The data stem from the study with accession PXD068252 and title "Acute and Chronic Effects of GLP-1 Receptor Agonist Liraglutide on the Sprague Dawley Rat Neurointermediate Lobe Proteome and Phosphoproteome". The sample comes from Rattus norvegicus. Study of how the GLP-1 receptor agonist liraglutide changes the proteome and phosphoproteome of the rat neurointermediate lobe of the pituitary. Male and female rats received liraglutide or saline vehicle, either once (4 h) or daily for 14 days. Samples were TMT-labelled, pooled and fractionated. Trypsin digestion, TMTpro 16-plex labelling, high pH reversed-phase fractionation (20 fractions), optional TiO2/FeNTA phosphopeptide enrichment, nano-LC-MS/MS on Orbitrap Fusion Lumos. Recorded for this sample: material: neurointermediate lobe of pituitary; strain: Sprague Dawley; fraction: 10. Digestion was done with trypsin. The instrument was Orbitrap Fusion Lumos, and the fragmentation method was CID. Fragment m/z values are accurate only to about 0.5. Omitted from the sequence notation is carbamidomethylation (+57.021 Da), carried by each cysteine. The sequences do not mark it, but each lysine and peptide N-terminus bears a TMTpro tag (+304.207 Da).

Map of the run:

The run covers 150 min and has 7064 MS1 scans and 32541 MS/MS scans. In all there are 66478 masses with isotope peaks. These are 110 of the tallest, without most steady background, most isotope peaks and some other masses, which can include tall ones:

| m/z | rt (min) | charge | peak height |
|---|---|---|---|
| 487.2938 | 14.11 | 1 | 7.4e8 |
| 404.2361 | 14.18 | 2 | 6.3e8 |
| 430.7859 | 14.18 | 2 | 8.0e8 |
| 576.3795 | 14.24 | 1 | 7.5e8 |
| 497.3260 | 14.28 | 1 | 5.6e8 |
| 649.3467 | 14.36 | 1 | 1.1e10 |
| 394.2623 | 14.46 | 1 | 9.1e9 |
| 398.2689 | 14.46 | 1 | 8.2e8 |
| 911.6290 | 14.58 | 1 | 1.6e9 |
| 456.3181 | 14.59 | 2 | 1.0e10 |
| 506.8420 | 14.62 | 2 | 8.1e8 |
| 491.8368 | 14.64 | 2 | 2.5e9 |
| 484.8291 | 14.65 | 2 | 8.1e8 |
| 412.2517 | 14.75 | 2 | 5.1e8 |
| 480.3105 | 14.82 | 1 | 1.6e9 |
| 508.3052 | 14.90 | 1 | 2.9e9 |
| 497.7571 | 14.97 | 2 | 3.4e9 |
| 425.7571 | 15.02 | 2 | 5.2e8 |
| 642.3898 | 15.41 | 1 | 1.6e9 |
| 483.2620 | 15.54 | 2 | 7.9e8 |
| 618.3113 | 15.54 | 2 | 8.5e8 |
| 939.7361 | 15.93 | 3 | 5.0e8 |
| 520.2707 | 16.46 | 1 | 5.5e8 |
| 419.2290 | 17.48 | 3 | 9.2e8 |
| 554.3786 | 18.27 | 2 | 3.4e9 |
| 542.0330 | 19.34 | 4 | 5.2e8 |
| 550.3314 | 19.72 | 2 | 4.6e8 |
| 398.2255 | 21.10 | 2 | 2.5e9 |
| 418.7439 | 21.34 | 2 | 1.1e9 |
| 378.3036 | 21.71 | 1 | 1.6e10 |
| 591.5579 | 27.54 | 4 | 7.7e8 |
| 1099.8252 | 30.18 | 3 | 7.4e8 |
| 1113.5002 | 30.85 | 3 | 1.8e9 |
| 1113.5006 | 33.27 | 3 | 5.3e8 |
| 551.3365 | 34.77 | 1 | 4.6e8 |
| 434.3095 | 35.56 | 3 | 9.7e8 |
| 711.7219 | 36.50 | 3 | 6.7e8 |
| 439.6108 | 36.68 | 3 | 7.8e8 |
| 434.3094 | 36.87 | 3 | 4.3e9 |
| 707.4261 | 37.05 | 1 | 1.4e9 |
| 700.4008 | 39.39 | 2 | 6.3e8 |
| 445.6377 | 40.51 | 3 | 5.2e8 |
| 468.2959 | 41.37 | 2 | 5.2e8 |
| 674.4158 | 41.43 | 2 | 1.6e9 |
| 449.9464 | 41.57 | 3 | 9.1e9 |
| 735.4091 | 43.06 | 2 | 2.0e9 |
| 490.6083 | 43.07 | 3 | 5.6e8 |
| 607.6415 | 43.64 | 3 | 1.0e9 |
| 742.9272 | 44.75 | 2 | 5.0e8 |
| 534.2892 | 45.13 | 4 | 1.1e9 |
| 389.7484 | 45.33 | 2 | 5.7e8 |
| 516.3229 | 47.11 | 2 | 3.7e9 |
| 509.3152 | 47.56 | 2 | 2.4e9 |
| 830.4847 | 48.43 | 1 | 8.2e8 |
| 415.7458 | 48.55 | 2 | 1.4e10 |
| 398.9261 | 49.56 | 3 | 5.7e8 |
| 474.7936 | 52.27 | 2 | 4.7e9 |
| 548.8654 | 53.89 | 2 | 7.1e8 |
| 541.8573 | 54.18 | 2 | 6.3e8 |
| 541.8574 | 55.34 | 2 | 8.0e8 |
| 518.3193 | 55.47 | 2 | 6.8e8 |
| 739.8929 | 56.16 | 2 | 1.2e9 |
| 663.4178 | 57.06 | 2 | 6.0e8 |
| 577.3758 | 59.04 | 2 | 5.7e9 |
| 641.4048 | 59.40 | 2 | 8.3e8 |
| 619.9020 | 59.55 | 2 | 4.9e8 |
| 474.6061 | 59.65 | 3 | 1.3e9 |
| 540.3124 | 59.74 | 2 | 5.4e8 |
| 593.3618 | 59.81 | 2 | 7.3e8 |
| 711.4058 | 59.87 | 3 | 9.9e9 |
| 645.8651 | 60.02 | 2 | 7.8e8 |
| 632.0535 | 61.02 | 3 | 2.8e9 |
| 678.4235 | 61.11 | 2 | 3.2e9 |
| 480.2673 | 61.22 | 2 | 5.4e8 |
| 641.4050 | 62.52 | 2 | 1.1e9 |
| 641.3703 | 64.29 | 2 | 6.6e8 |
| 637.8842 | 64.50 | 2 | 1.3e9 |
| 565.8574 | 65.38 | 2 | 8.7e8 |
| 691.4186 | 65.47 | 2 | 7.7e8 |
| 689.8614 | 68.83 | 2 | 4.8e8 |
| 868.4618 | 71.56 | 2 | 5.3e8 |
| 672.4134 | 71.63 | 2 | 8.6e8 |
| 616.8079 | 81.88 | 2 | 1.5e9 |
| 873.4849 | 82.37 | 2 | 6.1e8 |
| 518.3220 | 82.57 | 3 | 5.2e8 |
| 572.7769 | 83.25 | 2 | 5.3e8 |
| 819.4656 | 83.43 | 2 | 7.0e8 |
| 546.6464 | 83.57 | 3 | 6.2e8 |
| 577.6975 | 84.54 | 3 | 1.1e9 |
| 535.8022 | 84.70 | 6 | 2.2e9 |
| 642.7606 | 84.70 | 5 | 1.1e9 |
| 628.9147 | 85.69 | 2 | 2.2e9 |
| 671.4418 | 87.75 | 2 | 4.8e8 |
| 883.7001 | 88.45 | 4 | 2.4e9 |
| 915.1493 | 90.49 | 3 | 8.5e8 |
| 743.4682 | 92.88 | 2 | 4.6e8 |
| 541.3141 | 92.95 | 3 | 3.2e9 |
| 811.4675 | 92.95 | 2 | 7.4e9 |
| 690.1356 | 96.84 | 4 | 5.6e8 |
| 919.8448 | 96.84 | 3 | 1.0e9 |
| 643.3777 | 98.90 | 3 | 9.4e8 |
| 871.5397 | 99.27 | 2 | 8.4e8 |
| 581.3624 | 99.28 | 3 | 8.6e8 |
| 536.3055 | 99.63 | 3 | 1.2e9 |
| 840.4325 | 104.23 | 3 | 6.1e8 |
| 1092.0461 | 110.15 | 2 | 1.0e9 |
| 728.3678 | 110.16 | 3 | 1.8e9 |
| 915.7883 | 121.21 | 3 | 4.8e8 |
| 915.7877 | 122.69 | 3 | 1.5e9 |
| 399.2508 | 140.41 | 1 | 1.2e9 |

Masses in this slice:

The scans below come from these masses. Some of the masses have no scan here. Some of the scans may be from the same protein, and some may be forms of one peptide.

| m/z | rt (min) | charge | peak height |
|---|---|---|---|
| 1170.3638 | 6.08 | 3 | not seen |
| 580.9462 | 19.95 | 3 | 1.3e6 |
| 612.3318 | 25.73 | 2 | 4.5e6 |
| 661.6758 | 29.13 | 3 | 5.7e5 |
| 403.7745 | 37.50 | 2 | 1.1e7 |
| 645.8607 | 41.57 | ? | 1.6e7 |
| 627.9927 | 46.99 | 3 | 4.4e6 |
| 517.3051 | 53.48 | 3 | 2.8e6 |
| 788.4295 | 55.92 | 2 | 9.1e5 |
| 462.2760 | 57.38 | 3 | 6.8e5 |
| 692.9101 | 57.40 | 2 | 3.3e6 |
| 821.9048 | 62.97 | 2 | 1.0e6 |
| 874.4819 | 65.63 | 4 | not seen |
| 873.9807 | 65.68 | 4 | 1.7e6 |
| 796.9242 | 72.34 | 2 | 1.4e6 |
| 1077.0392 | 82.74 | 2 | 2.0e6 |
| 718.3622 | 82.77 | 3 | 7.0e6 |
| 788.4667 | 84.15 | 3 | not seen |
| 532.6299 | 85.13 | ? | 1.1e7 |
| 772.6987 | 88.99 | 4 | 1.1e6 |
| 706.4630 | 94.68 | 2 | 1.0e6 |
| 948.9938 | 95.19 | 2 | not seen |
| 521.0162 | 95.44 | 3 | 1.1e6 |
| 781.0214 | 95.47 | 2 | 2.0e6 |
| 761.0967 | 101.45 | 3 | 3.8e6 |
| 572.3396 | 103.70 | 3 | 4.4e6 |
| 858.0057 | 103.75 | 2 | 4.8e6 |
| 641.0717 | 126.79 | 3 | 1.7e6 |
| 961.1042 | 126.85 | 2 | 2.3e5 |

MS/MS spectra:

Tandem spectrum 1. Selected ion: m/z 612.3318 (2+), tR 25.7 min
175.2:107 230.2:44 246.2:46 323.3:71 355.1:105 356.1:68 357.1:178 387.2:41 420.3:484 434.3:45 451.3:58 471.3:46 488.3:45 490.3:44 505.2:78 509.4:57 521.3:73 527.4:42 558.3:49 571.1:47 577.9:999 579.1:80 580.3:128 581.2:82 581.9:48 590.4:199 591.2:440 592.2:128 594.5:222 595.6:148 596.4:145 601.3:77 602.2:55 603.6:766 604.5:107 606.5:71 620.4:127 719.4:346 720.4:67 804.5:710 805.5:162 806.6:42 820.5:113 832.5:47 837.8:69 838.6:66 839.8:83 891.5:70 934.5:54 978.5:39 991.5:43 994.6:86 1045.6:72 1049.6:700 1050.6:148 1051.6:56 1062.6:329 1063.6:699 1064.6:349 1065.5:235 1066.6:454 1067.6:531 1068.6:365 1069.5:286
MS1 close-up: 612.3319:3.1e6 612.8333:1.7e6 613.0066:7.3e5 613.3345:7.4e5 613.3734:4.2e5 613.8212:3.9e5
Best hit: DTVVTNDR
P(correct): 98%
Peaks accounted for: 603.6 (parent-H2O++), 804.5 (y7+), 1049.6 (b7+), 420.3 (b1+), 719.4 (b4+), 805.5 (y7+ isotope), 1050.6 (b7+ isotope), 620.4 (b3+), 820.5 (b5+), 175.2 (y1+), 505.2 (y4+), 521.3 (b2+), 720.4 (b4+ isotope), 934.5 (b6+), 488.3 (y4-NH3+), 387.2 (y3-NH3+)

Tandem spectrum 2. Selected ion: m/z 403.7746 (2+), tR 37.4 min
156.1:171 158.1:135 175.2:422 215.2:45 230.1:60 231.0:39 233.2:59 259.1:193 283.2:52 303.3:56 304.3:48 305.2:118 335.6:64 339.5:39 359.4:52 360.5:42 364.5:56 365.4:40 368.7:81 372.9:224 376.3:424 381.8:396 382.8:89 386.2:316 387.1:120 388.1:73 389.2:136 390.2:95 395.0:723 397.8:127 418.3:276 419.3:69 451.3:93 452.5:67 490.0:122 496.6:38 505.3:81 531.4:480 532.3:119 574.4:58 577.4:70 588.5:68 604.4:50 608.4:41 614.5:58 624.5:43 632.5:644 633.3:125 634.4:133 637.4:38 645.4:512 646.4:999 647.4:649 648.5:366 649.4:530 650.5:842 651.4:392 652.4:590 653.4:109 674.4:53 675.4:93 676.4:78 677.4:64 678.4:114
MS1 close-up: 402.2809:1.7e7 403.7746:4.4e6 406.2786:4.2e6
Best hit: not identified

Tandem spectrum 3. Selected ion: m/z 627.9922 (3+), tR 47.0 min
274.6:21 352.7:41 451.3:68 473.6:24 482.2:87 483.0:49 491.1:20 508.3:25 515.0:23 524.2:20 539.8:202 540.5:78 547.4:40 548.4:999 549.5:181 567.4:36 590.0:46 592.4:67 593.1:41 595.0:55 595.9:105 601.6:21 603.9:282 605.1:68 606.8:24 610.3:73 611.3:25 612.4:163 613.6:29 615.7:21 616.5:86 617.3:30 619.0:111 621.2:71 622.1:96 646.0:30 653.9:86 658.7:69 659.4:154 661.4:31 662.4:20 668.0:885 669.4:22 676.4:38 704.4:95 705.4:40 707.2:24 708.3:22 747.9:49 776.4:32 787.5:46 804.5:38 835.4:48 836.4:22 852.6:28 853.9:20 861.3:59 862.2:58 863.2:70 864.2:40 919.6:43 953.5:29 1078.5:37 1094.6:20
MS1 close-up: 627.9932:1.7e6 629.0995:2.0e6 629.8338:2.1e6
Best hit: MMHMQDQQPK
P(correct): 99%
Peaks accounted for: 548.4 (y2+), 668.0 (b8++), 603.9 (b7++), 539.8 (b6++), 549.5 (y2+ isotope), 659.4 (y3-NH3+ or b8-NH3++), 622.1 (parent-H2O+++), 704.4 (b3+), 482.2 (b5++), 451.3 (y1+), 835.4 (b4+), 590.0 (y7++), 919.6 (y5+), 705.4 (b3+ isotope), 804.5 (y4+), 1078.5 (b6+), 567.4 (b2+), 836.4 (b4+ isotope)

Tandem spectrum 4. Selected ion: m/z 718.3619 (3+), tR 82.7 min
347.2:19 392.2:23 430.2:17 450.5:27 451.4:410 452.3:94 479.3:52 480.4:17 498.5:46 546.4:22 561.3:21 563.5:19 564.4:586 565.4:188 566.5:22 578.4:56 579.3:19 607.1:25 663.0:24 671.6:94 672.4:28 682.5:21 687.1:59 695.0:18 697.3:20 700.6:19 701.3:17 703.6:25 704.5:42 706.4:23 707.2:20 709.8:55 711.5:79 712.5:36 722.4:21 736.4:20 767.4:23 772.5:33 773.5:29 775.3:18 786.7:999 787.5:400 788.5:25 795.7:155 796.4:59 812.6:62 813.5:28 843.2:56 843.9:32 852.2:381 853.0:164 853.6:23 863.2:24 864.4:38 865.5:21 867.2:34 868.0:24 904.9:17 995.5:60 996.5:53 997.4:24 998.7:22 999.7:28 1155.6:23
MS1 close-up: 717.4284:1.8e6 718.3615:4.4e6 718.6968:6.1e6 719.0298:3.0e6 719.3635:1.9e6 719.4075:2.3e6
Best hit: SSPCQMCGETFLK
P(correct): 99%
Peaks accounted for: 786.7 (b11-H2O++), 564.4 (y2+), 451.4 (y1+), 852.2 (b12++), 565.4 (y2+ isotope), 795.7 (b11++), 671.6 (b9++), 452.3 (y1+ isotope), 711.5 (y3+), 812.6 (y4+), 995.5 (b6+), 578.4 (b7++), 479.3 (b2+), 864.4 (b5+), 712.5 (y3+ isotope), 813.5 (y4+ isotope), 392.2 (b1+), 1155.6 (b7+), 998.7 (y6+), 546.4 (y2-H2O+), 865.5 (b5+ isotope), 736.4 (b4+), 480.4 (b2+ isotope)

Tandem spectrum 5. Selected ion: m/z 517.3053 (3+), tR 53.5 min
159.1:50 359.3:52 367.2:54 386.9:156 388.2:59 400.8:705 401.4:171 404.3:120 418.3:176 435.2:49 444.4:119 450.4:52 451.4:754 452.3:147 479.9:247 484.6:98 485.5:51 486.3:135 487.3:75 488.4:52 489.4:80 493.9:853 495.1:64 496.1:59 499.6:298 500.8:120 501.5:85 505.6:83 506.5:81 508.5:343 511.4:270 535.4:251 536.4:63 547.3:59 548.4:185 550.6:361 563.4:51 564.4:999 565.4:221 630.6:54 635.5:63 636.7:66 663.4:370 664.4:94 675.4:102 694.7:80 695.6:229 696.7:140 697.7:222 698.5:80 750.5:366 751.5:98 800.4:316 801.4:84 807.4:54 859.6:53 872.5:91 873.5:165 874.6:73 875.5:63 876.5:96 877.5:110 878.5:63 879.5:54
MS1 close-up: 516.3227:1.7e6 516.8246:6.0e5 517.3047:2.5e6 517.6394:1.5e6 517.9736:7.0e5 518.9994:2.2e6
Best hit: TEQHWLK
P(correct): 98%
Peaks accounted for: 564.4 (y2+), 493.9 (b5++), 451.4 (y1+), 400.8 (b4++), 663.4 (b3+), 750.5 (y3+), 550.6 (b6++), 508.5 (y5++), 800.4 (b4+), 511.4 (parent-H2O+++), 535.4 (b2+), 565.4 (y2+ isotope), 452.3 (y1+ isotope), 444.4 (y4++), 751.5 (y3+ isotope), 664.4 (b3+ isotope), 801.4 (b4+ isotope), 536.4 (b2+ isotope), 547.3 (y2-NH3+), 159.1 (W immonium)

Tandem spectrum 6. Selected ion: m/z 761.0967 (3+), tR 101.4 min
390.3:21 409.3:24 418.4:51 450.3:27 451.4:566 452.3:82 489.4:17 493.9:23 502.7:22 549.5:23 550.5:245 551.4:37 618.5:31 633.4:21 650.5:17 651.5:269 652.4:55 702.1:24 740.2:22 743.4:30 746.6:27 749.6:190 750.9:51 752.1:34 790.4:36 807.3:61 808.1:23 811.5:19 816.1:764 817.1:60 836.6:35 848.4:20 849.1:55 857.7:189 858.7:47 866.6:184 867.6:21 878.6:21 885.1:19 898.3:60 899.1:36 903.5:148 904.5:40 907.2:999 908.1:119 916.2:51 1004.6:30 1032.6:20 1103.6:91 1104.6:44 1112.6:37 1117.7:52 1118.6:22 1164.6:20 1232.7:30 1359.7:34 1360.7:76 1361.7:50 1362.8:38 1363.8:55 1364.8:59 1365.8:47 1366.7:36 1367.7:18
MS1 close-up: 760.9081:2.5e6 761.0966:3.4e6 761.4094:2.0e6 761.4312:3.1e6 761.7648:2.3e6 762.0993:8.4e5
Best hit: PDCIITLDGNNLTVK
P(correct): 99%
Peaks accounted for: 907.2 (b14-H2O++), 816.1 (b12++), 451.4 (y1+), 651.5 (y3+), 550.5 (y2+), 857.7 (b13-H2O++), 866.6 (b13++), 903.5 (b5+), 452.3 (y1+ isotope), 652.4 (y3+ isotope), 1117.7 (b7+), 916.2 (b14++), 904.5 (b5+ isotope), 551.4 (y2+ isotope), 790.4 (b4+), 1232.7 (b8+), 1004.6 (b6+), 1118.6 (b7+ isotope), 633.4 (y3-H2O+), 878.6 (y5+), 1164.6 (y8+), 489.4 (a2+)

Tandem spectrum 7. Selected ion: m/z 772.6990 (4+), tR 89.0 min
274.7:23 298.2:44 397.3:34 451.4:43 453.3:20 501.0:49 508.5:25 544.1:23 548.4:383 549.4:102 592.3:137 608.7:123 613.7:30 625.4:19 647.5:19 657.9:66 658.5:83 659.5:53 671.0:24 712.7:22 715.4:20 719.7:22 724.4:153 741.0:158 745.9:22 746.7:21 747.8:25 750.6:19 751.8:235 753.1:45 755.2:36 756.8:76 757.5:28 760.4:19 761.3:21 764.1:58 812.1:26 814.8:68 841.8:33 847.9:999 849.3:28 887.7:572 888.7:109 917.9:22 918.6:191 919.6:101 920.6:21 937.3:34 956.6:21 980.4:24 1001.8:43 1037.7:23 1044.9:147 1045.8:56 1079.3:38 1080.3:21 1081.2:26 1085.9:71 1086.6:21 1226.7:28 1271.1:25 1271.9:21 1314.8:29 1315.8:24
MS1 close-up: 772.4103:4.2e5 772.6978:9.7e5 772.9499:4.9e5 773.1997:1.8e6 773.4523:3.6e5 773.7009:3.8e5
Best hit: LLQMQPAEVPDKEPQQVPK
P(correct): 99%
Peaks accounted for: 887.7 (y10++), 548.4 (y2+), 918.6 (b5+), 724.4 (y14+++), 1044.9 (b13++), 592.3 (y10+++), 608.7 (b8++), 549.4 (y2+ isotope), 919.6 (b5+ isotope), 1085.9 (y14++), 657.9 (b9++), 764.1 (b11++), 451.4 (y1+), 1001.8 (y12++), 937.3 (y11++), 1314.8 (b9+), 757.5 (y4-H2O+), 980.4 (b12++), 1315.8 (b9+ isotope), 647.5 (y3+)

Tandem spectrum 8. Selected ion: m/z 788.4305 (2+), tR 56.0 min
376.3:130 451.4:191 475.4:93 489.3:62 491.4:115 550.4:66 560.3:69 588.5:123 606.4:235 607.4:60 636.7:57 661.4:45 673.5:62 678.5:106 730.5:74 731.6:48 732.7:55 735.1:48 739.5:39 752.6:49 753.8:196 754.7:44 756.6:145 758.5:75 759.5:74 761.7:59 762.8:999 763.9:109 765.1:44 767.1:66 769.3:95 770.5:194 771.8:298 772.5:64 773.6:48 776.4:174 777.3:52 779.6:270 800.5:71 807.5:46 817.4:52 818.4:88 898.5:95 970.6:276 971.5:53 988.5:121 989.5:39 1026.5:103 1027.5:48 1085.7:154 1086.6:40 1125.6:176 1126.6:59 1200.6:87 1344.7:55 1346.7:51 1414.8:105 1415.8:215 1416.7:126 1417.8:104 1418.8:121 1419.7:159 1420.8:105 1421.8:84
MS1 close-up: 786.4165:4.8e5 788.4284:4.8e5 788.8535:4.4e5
Best hit: ADDYEQVK
P(correct): 99%
Peaks accounted for: 970.6 (y5+), 779.6 (parent-H2O++), 606.4 (b3+), 451.4 (y1+), 1125.6 (b7+), 1085.7 (y6+), 376.3 (b1+), 588.5 (b3-H2O+), 491.4 (b2+), 678.5 (y3+), 1026.5 (b6+), 769.3 (b4+), 898.5 (b5+), 1200.6 (y7+), 550.4 (y2+), 607.4 (b3+ isotope), 1126.6 (b7+ isotope), 971.5 (y5+ isotope), 1027.5 (b6+ isotope), 807.5 (y4+), 661.4 (y3-NH3+), 1086.6 (y6+ isotope)

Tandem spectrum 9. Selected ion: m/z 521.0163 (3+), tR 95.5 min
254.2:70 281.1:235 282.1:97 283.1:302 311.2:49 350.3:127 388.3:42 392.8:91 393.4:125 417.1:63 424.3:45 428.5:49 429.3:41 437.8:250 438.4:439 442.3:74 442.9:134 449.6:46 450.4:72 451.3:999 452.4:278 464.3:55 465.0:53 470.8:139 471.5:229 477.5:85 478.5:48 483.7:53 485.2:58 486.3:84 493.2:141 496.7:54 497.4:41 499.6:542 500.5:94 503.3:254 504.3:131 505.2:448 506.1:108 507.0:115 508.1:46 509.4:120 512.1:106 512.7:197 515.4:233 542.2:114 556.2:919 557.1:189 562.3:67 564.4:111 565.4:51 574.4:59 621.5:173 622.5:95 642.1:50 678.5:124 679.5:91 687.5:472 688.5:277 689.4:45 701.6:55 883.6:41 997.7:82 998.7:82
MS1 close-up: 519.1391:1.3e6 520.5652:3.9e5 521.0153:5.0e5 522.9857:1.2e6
Best hit: GLVLPVGGIK
P(correct): 99%
Peaks accounted for: 451.3 (y1+), 556.2 (b9++), 499.6 (b8++), 687.5 (b4+), 283.1 (y2++), 452.4 (y1+ isotope), 688.5 (b4+ isotope), 437.8 (y6++), 515.4 (parent-H2O+++), 621.5 (y3+), 470.8 (b7++), 678.5 (y4+), 564.4 (y2+), 392.8 (b5++), 997.7 (b8+), 442.3 (b6++), 574.4 (b3+), 565.4 (y2+ isotope), 311.2 (y3++), 883.6 (b6+)

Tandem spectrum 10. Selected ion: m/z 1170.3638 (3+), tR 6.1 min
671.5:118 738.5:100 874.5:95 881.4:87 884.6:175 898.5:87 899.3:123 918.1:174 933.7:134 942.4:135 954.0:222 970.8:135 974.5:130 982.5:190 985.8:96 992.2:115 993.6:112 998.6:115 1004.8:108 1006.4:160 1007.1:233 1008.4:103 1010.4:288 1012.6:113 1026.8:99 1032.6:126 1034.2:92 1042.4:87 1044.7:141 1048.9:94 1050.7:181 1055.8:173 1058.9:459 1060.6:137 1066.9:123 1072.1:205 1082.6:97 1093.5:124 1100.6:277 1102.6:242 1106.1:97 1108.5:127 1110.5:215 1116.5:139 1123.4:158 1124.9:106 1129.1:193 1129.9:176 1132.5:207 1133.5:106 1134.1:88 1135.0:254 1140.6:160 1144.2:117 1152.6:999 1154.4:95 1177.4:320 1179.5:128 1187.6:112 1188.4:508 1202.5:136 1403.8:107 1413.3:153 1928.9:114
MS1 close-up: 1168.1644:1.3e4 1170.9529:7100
Best hit: no reliable match

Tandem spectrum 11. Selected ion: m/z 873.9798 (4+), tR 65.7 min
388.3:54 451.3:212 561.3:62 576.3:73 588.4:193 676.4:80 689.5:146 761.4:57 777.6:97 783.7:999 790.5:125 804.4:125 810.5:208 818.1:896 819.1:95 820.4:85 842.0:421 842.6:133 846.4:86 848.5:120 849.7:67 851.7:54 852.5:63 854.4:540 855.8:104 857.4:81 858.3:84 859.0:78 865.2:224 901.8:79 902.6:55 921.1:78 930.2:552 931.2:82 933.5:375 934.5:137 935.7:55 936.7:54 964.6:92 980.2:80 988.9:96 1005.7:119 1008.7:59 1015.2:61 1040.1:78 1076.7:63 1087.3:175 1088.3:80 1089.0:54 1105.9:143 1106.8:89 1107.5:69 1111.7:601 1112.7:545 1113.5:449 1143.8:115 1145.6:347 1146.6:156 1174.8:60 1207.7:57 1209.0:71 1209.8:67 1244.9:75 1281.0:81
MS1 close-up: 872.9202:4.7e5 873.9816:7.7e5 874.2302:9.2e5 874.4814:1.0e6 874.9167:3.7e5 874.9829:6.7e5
Best hit: ATAQQEPDGKPASSPVIMASQTTHK
P(correct): 99%
Peaks accounted for: 783.7 (y17+++), 818.1 (b10++), 930.2 (y15++), 854.4 (y19+++), 933.5 (b6+), 1145.6 (b8+), 451.3 (y1+), 588.4 (y2+), 1087.3 (b16++), 1146.6 (b8+ isotope), 689.5 (y3+), 934.5 (b6+ isotope), 804.4 (b5+), 790.5 (y4+), 1005.7 (y6+), 1143.8 (b17++), 988.9 (b14++), 846.4 (y13++), 1281.0 (y19++), 676.4 (b4+), 980.2 (b14-H2O++), 921.1 (y15-H2O++), 1244.9 (b19++), 1076.7 (y7+), 1174.8 (y17++), 1207.7 (y8+)

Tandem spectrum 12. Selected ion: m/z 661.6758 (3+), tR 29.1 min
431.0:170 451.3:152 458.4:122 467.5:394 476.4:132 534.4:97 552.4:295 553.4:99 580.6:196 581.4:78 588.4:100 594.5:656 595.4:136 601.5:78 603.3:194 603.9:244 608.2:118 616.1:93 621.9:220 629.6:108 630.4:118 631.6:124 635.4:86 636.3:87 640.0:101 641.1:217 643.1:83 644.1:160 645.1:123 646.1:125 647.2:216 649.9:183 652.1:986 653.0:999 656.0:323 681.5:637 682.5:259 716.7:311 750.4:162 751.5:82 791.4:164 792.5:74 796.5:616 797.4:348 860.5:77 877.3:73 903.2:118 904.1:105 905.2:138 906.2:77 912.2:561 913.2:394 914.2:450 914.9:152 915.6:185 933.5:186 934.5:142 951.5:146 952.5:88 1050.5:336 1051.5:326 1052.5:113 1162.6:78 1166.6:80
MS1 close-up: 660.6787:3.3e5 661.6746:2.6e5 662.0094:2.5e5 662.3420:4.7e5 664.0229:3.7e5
Best hit: TQEQCVHN(+0.98)ETK
P(correct): 99%
Peaks accounted for: 652.1 (b8++), 594.5 (b7++), 681.5 (y3+), 796.5 (y4+), 467.5 (y5++), 797.4 (y4+ isotope), 1050.5 (b6+), 656.0 (parent-H2O+++), 716.7 (b9++), 552.4 (y2+), 682.5 (y3+ isotope), 933.5 (y5+), 791.4 (b4+), 451.3 (y1+), 951.5 (b5+), 934.5 (y5+ isotope), 476.4 (b5++), 553.4 (y2+ isotope), 534.4 (b2+), 952.5 (b5+ isotope), 635.4 (a3+), 792.5 (b4+ isotope)

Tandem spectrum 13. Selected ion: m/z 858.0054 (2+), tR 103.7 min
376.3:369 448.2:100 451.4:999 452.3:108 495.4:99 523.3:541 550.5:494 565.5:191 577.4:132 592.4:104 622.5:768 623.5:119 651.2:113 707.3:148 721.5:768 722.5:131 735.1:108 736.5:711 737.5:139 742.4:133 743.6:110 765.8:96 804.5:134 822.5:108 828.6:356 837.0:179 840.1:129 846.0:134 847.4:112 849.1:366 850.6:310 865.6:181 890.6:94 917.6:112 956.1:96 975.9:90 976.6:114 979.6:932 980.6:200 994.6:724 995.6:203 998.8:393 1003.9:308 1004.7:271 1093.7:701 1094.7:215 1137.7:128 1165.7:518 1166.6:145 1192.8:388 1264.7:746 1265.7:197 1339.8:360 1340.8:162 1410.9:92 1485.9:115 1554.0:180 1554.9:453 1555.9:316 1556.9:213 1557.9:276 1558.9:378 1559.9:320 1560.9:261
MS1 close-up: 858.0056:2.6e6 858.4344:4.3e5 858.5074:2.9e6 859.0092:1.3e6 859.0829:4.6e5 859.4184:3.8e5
Best hit: AFVVEEWVK
P(correct): 99%
Peaks accounted for: 451.4 (y1+), 979.6 (b6+), 721.5 (b4+), 622.5 (b3+), 1264.7 (b8+), 994.6 (y5+), 736.5 (y3+), 1093.7 (y6+), 523.3 (b2+), 1165.7 (b7+), 550.5 (y2+), 1192.8 (y7+), 376.3 (b1+), 849.1 (parent-H2O++), 1339.8 (y8+), 850.6 (b5+), 1094.7 (y6+ isotope), 995.6 (y5+ isotope), 980.6 (b6+ isotope), 1265.7 (b8+ isotope), 865.6 (y4+), 1340.8 (y8+ isotope), 1166.6 (b7+ isotope), 737.5 (y3+ isotope), 722.5 (b4+ isotope), 1137.7 (a7+), 623.5 (b3+ isotope), 976.6 (y5-H2O+), 452.3 (y1+ isotope), 495.4 (a2+)

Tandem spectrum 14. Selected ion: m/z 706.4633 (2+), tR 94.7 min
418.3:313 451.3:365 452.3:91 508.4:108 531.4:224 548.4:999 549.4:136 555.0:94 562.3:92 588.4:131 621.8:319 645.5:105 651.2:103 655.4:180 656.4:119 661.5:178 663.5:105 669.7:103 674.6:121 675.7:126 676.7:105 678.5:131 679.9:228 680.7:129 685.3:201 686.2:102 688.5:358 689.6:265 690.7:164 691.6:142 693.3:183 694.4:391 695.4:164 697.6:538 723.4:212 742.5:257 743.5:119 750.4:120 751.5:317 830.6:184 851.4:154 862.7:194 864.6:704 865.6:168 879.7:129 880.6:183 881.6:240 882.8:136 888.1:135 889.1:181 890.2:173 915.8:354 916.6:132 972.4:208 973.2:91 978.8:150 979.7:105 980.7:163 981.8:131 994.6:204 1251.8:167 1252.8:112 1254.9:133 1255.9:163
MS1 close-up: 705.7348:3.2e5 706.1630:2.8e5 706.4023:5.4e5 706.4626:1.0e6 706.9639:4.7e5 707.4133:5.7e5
Best hit: LLGYIPK
P(correct): 85%
Alternatives: LLGYLPK 10%
These differ only by I and L, which have the same mass.
Peaks accounted for, taking the likeliest candidate: 548.4 (y2+), 864.6 (b5+), 697.6 (parent-H2O++), 451.3 (y1+), 751.5 (b4+), 418.3 (b1+), 881.6 (y5+), 531.4 (b2+), 994.6 (y6+), 661.5 (y3+), 865.6 (b5+ isotope), 549.4 (y2+ isotope), 882.8 (y5+ isotope), 588.4 (b3+), 452.3 (y1+ isotope)

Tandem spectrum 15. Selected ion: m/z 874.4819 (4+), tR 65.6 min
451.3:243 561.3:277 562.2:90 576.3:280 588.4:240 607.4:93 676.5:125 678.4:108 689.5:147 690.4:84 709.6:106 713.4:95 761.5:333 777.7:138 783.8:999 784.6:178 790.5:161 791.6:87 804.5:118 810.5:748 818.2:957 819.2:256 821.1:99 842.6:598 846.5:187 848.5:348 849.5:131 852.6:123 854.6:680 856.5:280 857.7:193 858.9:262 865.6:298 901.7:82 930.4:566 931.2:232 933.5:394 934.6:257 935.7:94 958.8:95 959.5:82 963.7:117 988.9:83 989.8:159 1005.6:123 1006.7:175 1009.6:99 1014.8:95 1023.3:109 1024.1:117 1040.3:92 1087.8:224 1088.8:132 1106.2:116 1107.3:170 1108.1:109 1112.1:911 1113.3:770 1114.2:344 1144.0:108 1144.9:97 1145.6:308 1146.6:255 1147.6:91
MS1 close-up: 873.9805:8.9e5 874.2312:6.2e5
Best hit: ATAQQEPDGKPASSPVIMASQTTHK as its M+2 isotope
P(correct): 98%
Peaks accounted for: 783.8 (y17+++), 818.2 (b10++), 854.6 (y19+++), 930.4 (y15++), 933.5 (b6+), 1145.6 (b8+), 934.6 (b6+ isotope), 1146.6 (b8+ isotope), 451.3 (y1+), 588.4 (y2+), 790.5 (y4+), 689.5 (y3+), 676.5 (b4+), 1005.6 (y6+), 804.5 (b5+), 1144.0 (b17++), 791.6 (y4+ isotope), 690.4 (y3+ isotope)

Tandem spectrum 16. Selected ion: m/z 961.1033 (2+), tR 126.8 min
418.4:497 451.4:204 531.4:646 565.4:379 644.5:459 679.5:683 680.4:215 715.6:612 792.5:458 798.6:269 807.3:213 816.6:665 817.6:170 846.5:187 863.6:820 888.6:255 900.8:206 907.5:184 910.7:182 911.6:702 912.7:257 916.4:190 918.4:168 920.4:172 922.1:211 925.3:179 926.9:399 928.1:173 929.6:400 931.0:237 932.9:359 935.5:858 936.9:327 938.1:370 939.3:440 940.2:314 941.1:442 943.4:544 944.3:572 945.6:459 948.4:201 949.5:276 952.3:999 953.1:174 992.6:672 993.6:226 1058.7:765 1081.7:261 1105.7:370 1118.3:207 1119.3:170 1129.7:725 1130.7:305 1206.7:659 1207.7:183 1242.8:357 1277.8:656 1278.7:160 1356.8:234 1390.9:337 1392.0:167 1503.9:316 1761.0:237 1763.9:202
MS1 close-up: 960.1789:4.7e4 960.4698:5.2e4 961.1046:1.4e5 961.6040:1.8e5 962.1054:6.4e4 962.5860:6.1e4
Best hit: LLLATIEAINGGK
P(correct): 99%
Peaks accounted for: 952.3 (parent-H2O++), 863.6 (y6+), 1058.7 (b7+), 1129.7 (b8+), 911.6 (b6-H2O+), 679.5 (y4+), 992.6 (y7+), 816.6 (b5+), 1206.7 (y9+), 1277.8 (y10+), 531.4 (b2+), 715.6 (b4+), 418.4 (b1+), 644.5 (b3+), 792.5 (y5+), 929.6 (b6+), 565.4 (y3+), 1105.7 (y8+), 1242.8 (b9+), 1390.9 (y11+), 1503.9 (y12+), 1130.7 (b8+ isotope), 798.6 (b5-H2O+), 912.7 (b6-H2O+ isotope), 1356.8 (b10+), 993.6 (y7+ isotope), 680.4 (y4+ isotope), 451.4 (y1+), 846.5 (y6-NH3+), 1207.7 (y9+ isotope), 817.6 (b5+ isotope), 1392.0 (y11+ isotope), 1278.7 (y10+ isotope)

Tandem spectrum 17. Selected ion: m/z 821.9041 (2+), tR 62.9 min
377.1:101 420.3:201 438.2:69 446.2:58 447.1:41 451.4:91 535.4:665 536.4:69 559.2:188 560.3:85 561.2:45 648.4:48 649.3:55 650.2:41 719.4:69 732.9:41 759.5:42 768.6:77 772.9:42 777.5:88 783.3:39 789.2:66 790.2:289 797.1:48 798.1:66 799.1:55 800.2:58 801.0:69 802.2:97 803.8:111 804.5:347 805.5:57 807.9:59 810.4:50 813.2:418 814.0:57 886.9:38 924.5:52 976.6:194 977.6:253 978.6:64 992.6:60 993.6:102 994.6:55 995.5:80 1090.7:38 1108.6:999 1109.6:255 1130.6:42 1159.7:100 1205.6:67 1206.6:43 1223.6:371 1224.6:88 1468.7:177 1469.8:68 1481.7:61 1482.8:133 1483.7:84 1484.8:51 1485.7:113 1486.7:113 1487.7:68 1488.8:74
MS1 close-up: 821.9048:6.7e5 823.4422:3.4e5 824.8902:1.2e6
Best hit: DN(+0.98)NQFASASLDR
P(correct): 90%
Alternatives: DNN(+0.98)QFASASLDR 10%
The doubt is over which residue is modified.
Peaks accounted for, taking the likeliest candidate: 1108.6 (y10+), 535.4 (b2+), 813.2 (parent-H2O++), 1223.6 (y11+), 1109.6 (y10+ isotope), 977.6 (b6-H2O+ or y9-NH3+), 420.3 (b1+), 976.6 (y9-H2O+), 1468.7 (b11+), 777.5 (b4+), 1224.6 (y11+ isotope), 995.5 (b6+), 719.4 (y7+), 536.4 (b2+ isotope), 1469.8 (b11+ isotope), 1205.6 (y11-H2O+), 649.3 (b3+), 924.5 (b5+), 648.4 (y6+), 759.5 (b4-H2O+), 1090.7 (y10-H2O+)

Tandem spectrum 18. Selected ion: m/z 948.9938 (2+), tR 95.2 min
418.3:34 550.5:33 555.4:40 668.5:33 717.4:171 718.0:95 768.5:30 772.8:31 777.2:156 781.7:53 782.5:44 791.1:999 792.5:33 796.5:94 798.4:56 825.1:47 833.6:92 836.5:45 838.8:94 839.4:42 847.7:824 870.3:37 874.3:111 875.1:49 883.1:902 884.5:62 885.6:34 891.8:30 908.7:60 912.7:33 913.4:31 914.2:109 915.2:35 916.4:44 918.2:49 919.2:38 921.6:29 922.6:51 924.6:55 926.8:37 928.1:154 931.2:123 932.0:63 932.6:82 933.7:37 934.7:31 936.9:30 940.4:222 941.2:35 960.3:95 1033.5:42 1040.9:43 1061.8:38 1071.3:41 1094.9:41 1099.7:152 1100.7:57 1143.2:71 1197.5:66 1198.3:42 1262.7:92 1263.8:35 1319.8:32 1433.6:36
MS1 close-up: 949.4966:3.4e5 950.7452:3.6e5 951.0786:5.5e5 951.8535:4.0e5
Best hit: LHLQSTDYGNFLAN
P(correct): 99%
Peaks accounted for: 791.1 (b11++), 883.1 (b13++), 847.7 (b12++), 717.4 (b10++), 1099.7 (b7+), 796.5 (b4+), 1262.7 (b8+), 1100.7 (b7+ isotope), 798.4 (y7+), 555.4 (b2+), 1433.6 (b10+), 1263.8 (b8+ isotope), 418.3 (b1+), 668.5 (b3+), 1319.8 (b9+), 913.4 (y8+), 768.5 (a4+)

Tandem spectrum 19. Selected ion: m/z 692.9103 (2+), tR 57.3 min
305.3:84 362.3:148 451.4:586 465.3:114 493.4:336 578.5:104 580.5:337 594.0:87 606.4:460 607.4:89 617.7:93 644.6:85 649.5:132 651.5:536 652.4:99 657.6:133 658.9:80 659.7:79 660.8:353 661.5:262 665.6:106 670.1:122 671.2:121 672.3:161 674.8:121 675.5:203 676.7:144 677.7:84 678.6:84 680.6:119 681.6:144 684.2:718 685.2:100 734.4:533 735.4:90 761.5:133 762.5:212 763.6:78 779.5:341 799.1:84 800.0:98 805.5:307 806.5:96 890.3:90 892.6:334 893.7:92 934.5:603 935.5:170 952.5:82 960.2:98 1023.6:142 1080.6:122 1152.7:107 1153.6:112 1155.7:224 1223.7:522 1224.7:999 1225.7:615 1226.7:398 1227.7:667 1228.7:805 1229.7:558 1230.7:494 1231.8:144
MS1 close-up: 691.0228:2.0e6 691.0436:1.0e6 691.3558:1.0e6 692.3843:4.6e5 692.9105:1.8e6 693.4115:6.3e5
Best hit: GMLQAEK
P(correct): 99%
Peaks accounted for: 684.2 (parent-H2O++), 934.5 (b6+), 451.4 (y1+), 651.5 (y3+), 734.4 (b4+), 606.4 (b3+), 779.5 (y4+), 580.5 (y2+), 493.4 (b2+), 892.6 (y5+), 805.5 (b5+), 762.5 (y4-NH3+), 935.5 (b6+ isotope), 362.3 (b1+), 1023.6 (y6+), 761.5 (y4-H2O+), 465.3 (a2+), 578.5 (a3+), 652.4 (y3+ isotope), 806.5 (b5+ isotope), 893.7 (y5+ isotope), 735.4 (b4+ isotope), 607.4 (b3+ isotope), 763.6 (y4-NH3+ isotope)

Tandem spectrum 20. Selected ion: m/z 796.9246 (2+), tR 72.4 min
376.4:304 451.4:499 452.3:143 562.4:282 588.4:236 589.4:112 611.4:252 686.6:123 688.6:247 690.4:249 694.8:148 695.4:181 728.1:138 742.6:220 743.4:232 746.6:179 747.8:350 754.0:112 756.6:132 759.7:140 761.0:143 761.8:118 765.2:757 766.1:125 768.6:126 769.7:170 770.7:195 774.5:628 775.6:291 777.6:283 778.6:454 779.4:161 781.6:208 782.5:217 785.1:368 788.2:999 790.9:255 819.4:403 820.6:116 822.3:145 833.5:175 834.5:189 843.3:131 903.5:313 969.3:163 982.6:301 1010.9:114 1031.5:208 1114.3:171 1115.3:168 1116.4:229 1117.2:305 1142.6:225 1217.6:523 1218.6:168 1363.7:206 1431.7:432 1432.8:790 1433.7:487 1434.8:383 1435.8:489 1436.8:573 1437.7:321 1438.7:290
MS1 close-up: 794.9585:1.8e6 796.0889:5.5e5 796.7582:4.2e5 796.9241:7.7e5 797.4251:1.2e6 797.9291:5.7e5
Best hit: AWQEYCK
P(correct): 99%
Peaks accounted for: 788.2 (parent-H2O++), 774.5 (y3+), 1217.6 (y6+), 451.4 (y1+), 819.4 (b4+), 903.5 (y4+), 376.4 (b1+), 982.6 (b5+), 775.6 (y3+ isotope), 562.4 (b2+), 611.4 (y2+), 690.4 (b3+), 1142.6 (b6+), 1031.5 (y5+), 1218.6 (y6+ isotope), 820.6 (b4+ isotope)

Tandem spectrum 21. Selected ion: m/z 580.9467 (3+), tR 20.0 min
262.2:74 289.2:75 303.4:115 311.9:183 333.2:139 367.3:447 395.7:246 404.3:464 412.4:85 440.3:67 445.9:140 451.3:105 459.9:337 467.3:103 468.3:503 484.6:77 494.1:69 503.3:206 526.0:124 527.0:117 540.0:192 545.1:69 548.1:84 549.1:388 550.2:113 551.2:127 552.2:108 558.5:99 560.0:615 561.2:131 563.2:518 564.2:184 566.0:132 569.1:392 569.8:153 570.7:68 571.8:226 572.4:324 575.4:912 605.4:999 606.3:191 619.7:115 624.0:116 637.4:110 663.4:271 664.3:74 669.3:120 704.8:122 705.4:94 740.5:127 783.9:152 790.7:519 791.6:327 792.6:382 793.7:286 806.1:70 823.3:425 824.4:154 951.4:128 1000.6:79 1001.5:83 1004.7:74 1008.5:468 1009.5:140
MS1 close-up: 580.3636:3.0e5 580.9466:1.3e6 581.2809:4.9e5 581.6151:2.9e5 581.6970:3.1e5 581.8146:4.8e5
Best hit: YHQGQCCVAASR
P(correct): 99%
Peaks accounted for: 605.4 (b2+), 575.4 (parent-H2O+++), 468.3 (b1+), 1008.5 (y9+), 404.3 (y4+), 367.3 (b3++), 823.3 (y7+), 569.1 (y10++), 459.9 (b5++), 663.4 (y6+), 395.7 (b4++), 503.3 (y5+), 540.0 (b6++), 606.3 (b2+ isotope), 824.4 (y7+ isotope), 783.9 (b11++), 1009.5 (y9+ isotope), 333.2 (y3+), 951.4 (y8+), 740.5 (b10++), 704.8 (b9++), 669.3 (b8++), 619.7 (b7++), 303.4 (b2++), 637.4 (y11++), 412.4 (y7++), 262.2 (y2+), 664.3 (y6+ isotope), 440.3 (a1+)

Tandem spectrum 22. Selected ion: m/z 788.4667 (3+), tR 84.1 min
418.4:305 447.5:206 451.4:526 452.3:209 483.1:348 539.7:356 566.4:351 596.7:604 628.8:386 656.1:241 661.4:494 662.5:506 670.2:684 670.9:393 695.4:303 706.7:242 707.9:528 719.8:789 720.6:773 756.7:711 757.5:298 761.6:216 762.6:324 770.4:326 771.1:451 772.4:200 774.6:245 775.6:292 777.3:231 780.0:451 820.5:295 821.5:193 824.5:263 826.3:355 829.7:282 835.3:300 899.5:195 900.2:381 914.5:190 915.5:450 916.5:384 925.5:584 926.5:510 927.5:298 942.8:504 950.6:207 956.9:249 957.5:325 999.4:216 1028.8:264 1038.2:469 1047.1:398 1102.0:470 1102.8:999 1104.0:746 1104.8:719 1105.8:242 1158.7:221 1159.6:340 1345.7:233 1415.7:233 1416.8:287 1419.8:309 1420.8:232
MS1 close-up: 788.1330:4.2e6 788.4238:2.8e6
Best hit: KGVAINFVTEEDK as its M+1 isotope
P(correct): 80%
Alternatives: KGVAIN(+0.98)FVTEEDK 15%
The 1 Da shift has two readings: isotope or deamidation.
Peaks accounted for, taking the likeliest candidate: 719.8 (b8++), 670.2 (b7++), 596.7 (b6++), 925.5 (y5+), 451.4 (y1+), 539.7 (b5++), 566.4 (y2+), 483.1 (b4++), 770.4 (b9++), 695.4 (y3+), 824.5 (y4+), 956.9 (b12++), 452.3 (y1+ isotope), 447.5 (b3++), 899.5 (b11++)

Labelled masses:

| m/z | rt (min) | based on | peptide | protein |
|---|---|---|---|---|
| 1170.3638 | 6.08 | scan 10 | unknown | - |
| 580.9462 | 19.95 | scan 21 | YHQGQCCVAASR | Aldh1a1 |
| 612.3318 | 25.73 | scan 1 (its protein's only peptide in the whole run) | DTVVTNDR | Fuca2 (rests on one peptide) |
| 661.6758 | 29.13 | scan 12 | TQEQCVHN(+0.98)ETK | Opa1 |
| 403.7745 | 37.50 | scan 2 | unknown | - |
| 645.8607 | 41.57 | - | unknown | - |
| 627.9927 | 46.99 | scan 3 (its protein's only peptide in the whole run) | MMHMQDQQPK | Psap (rests on one peptide) |
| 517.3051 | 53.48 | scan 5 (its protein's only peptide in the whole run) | TEQHWLK | Klhdc4 (rests on one peptide) |
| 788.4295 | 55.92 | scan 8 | ADDYEQVK | Atp6v0d1 |
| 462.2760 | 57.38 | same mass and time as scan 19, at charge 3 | GMLQAEK | Tpr |
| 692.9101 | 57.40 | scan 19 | GMLQAEK | Tpr |
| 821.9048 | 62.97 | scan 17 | DN(+0.98)NQFASASLDR (site uncertain) | Copb2 |
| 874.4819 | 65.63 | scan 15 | ATAQQEPDGKPASSPVIMASQTTHK as its M+2 isotope | Copb2 |
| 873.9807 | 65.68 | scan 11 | ATAQQEPDGKPASSPVIMASQTTHK | Copb2 |
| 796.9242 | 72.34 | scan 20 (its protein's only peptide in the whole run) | AWQEYCK | Tm7sf2 (rests on one peptide) |
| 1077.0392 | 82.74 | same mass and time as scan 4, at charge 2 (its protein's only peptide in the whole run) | SSPCQMCGETFLK | Tspan31 (rests on one peptide) |
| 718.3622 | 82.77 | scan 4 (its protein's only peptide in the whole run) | SSPCQMCGETFLK | Tspan31 (rests on one peptide) |
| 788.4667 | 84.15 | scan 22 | KGVAINFVTEEDK as its M+1 isotope (uncertain) | Eif4a2 |
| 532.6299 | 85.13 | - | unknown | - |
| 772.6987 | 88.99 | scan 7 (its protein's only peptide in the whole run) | LLQMQPAEVPDKEPQQVPK | Snx19 (rests on one peptide) |
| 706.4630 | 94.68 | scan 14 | LLGYIPK | Copb2 (or a close relative) |
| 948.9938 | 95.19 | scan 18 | LHLQSTDYGNFLAN | Atp6v0d1 |
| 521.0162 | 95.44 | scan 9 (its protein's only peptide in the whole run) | GLVLPVGGIK | Lonp2 (rests on one peptide) |
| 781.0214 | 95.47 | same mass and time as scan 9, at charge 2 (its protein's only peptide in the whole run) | GLVLPVGGIK | Lonp2 (rests on one peptide) |
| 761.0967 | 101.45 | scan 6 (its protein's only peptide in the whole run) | PDCIITLDGNNLTVK | Fabp5 (rests on one peptide) |
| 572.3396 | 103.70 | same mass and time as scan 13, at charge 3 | AFVVEEWVK | Copb2 |
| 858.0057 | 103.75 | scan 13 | AFVVEEWVK | Copb2 |
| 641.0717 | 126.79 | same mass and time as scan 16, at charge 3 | LLLATIEAINGGK | Aldh1a1 |
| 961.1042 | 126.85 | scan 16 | LLLATIEAINGGK | Aldh1a1 |

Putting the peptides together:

- Scans 8 and 18: 2 peptides of ATPase H+ transporting V0 subunit D1 (Atp6v0d1, F7FFW7). These scans cover residues 109-122 and 320-327 of its 413 residues.
- Scans 11, 13, 14, 15 and 17: 4 peptides of Coatomer subunit beta' (Copb2, O35142). These scans cover residues 154-165, 563-569, 804-812 and 847-871 of its 905 residues. 1 of the peptides could also come from a close relative.
- Scans 16 and 21: 2 peptides of Aldehyde dehydrogenase 1A1 (Aldh1a1, P51647). These scans cover residues 101-113 and 297-308 of its 501 residues.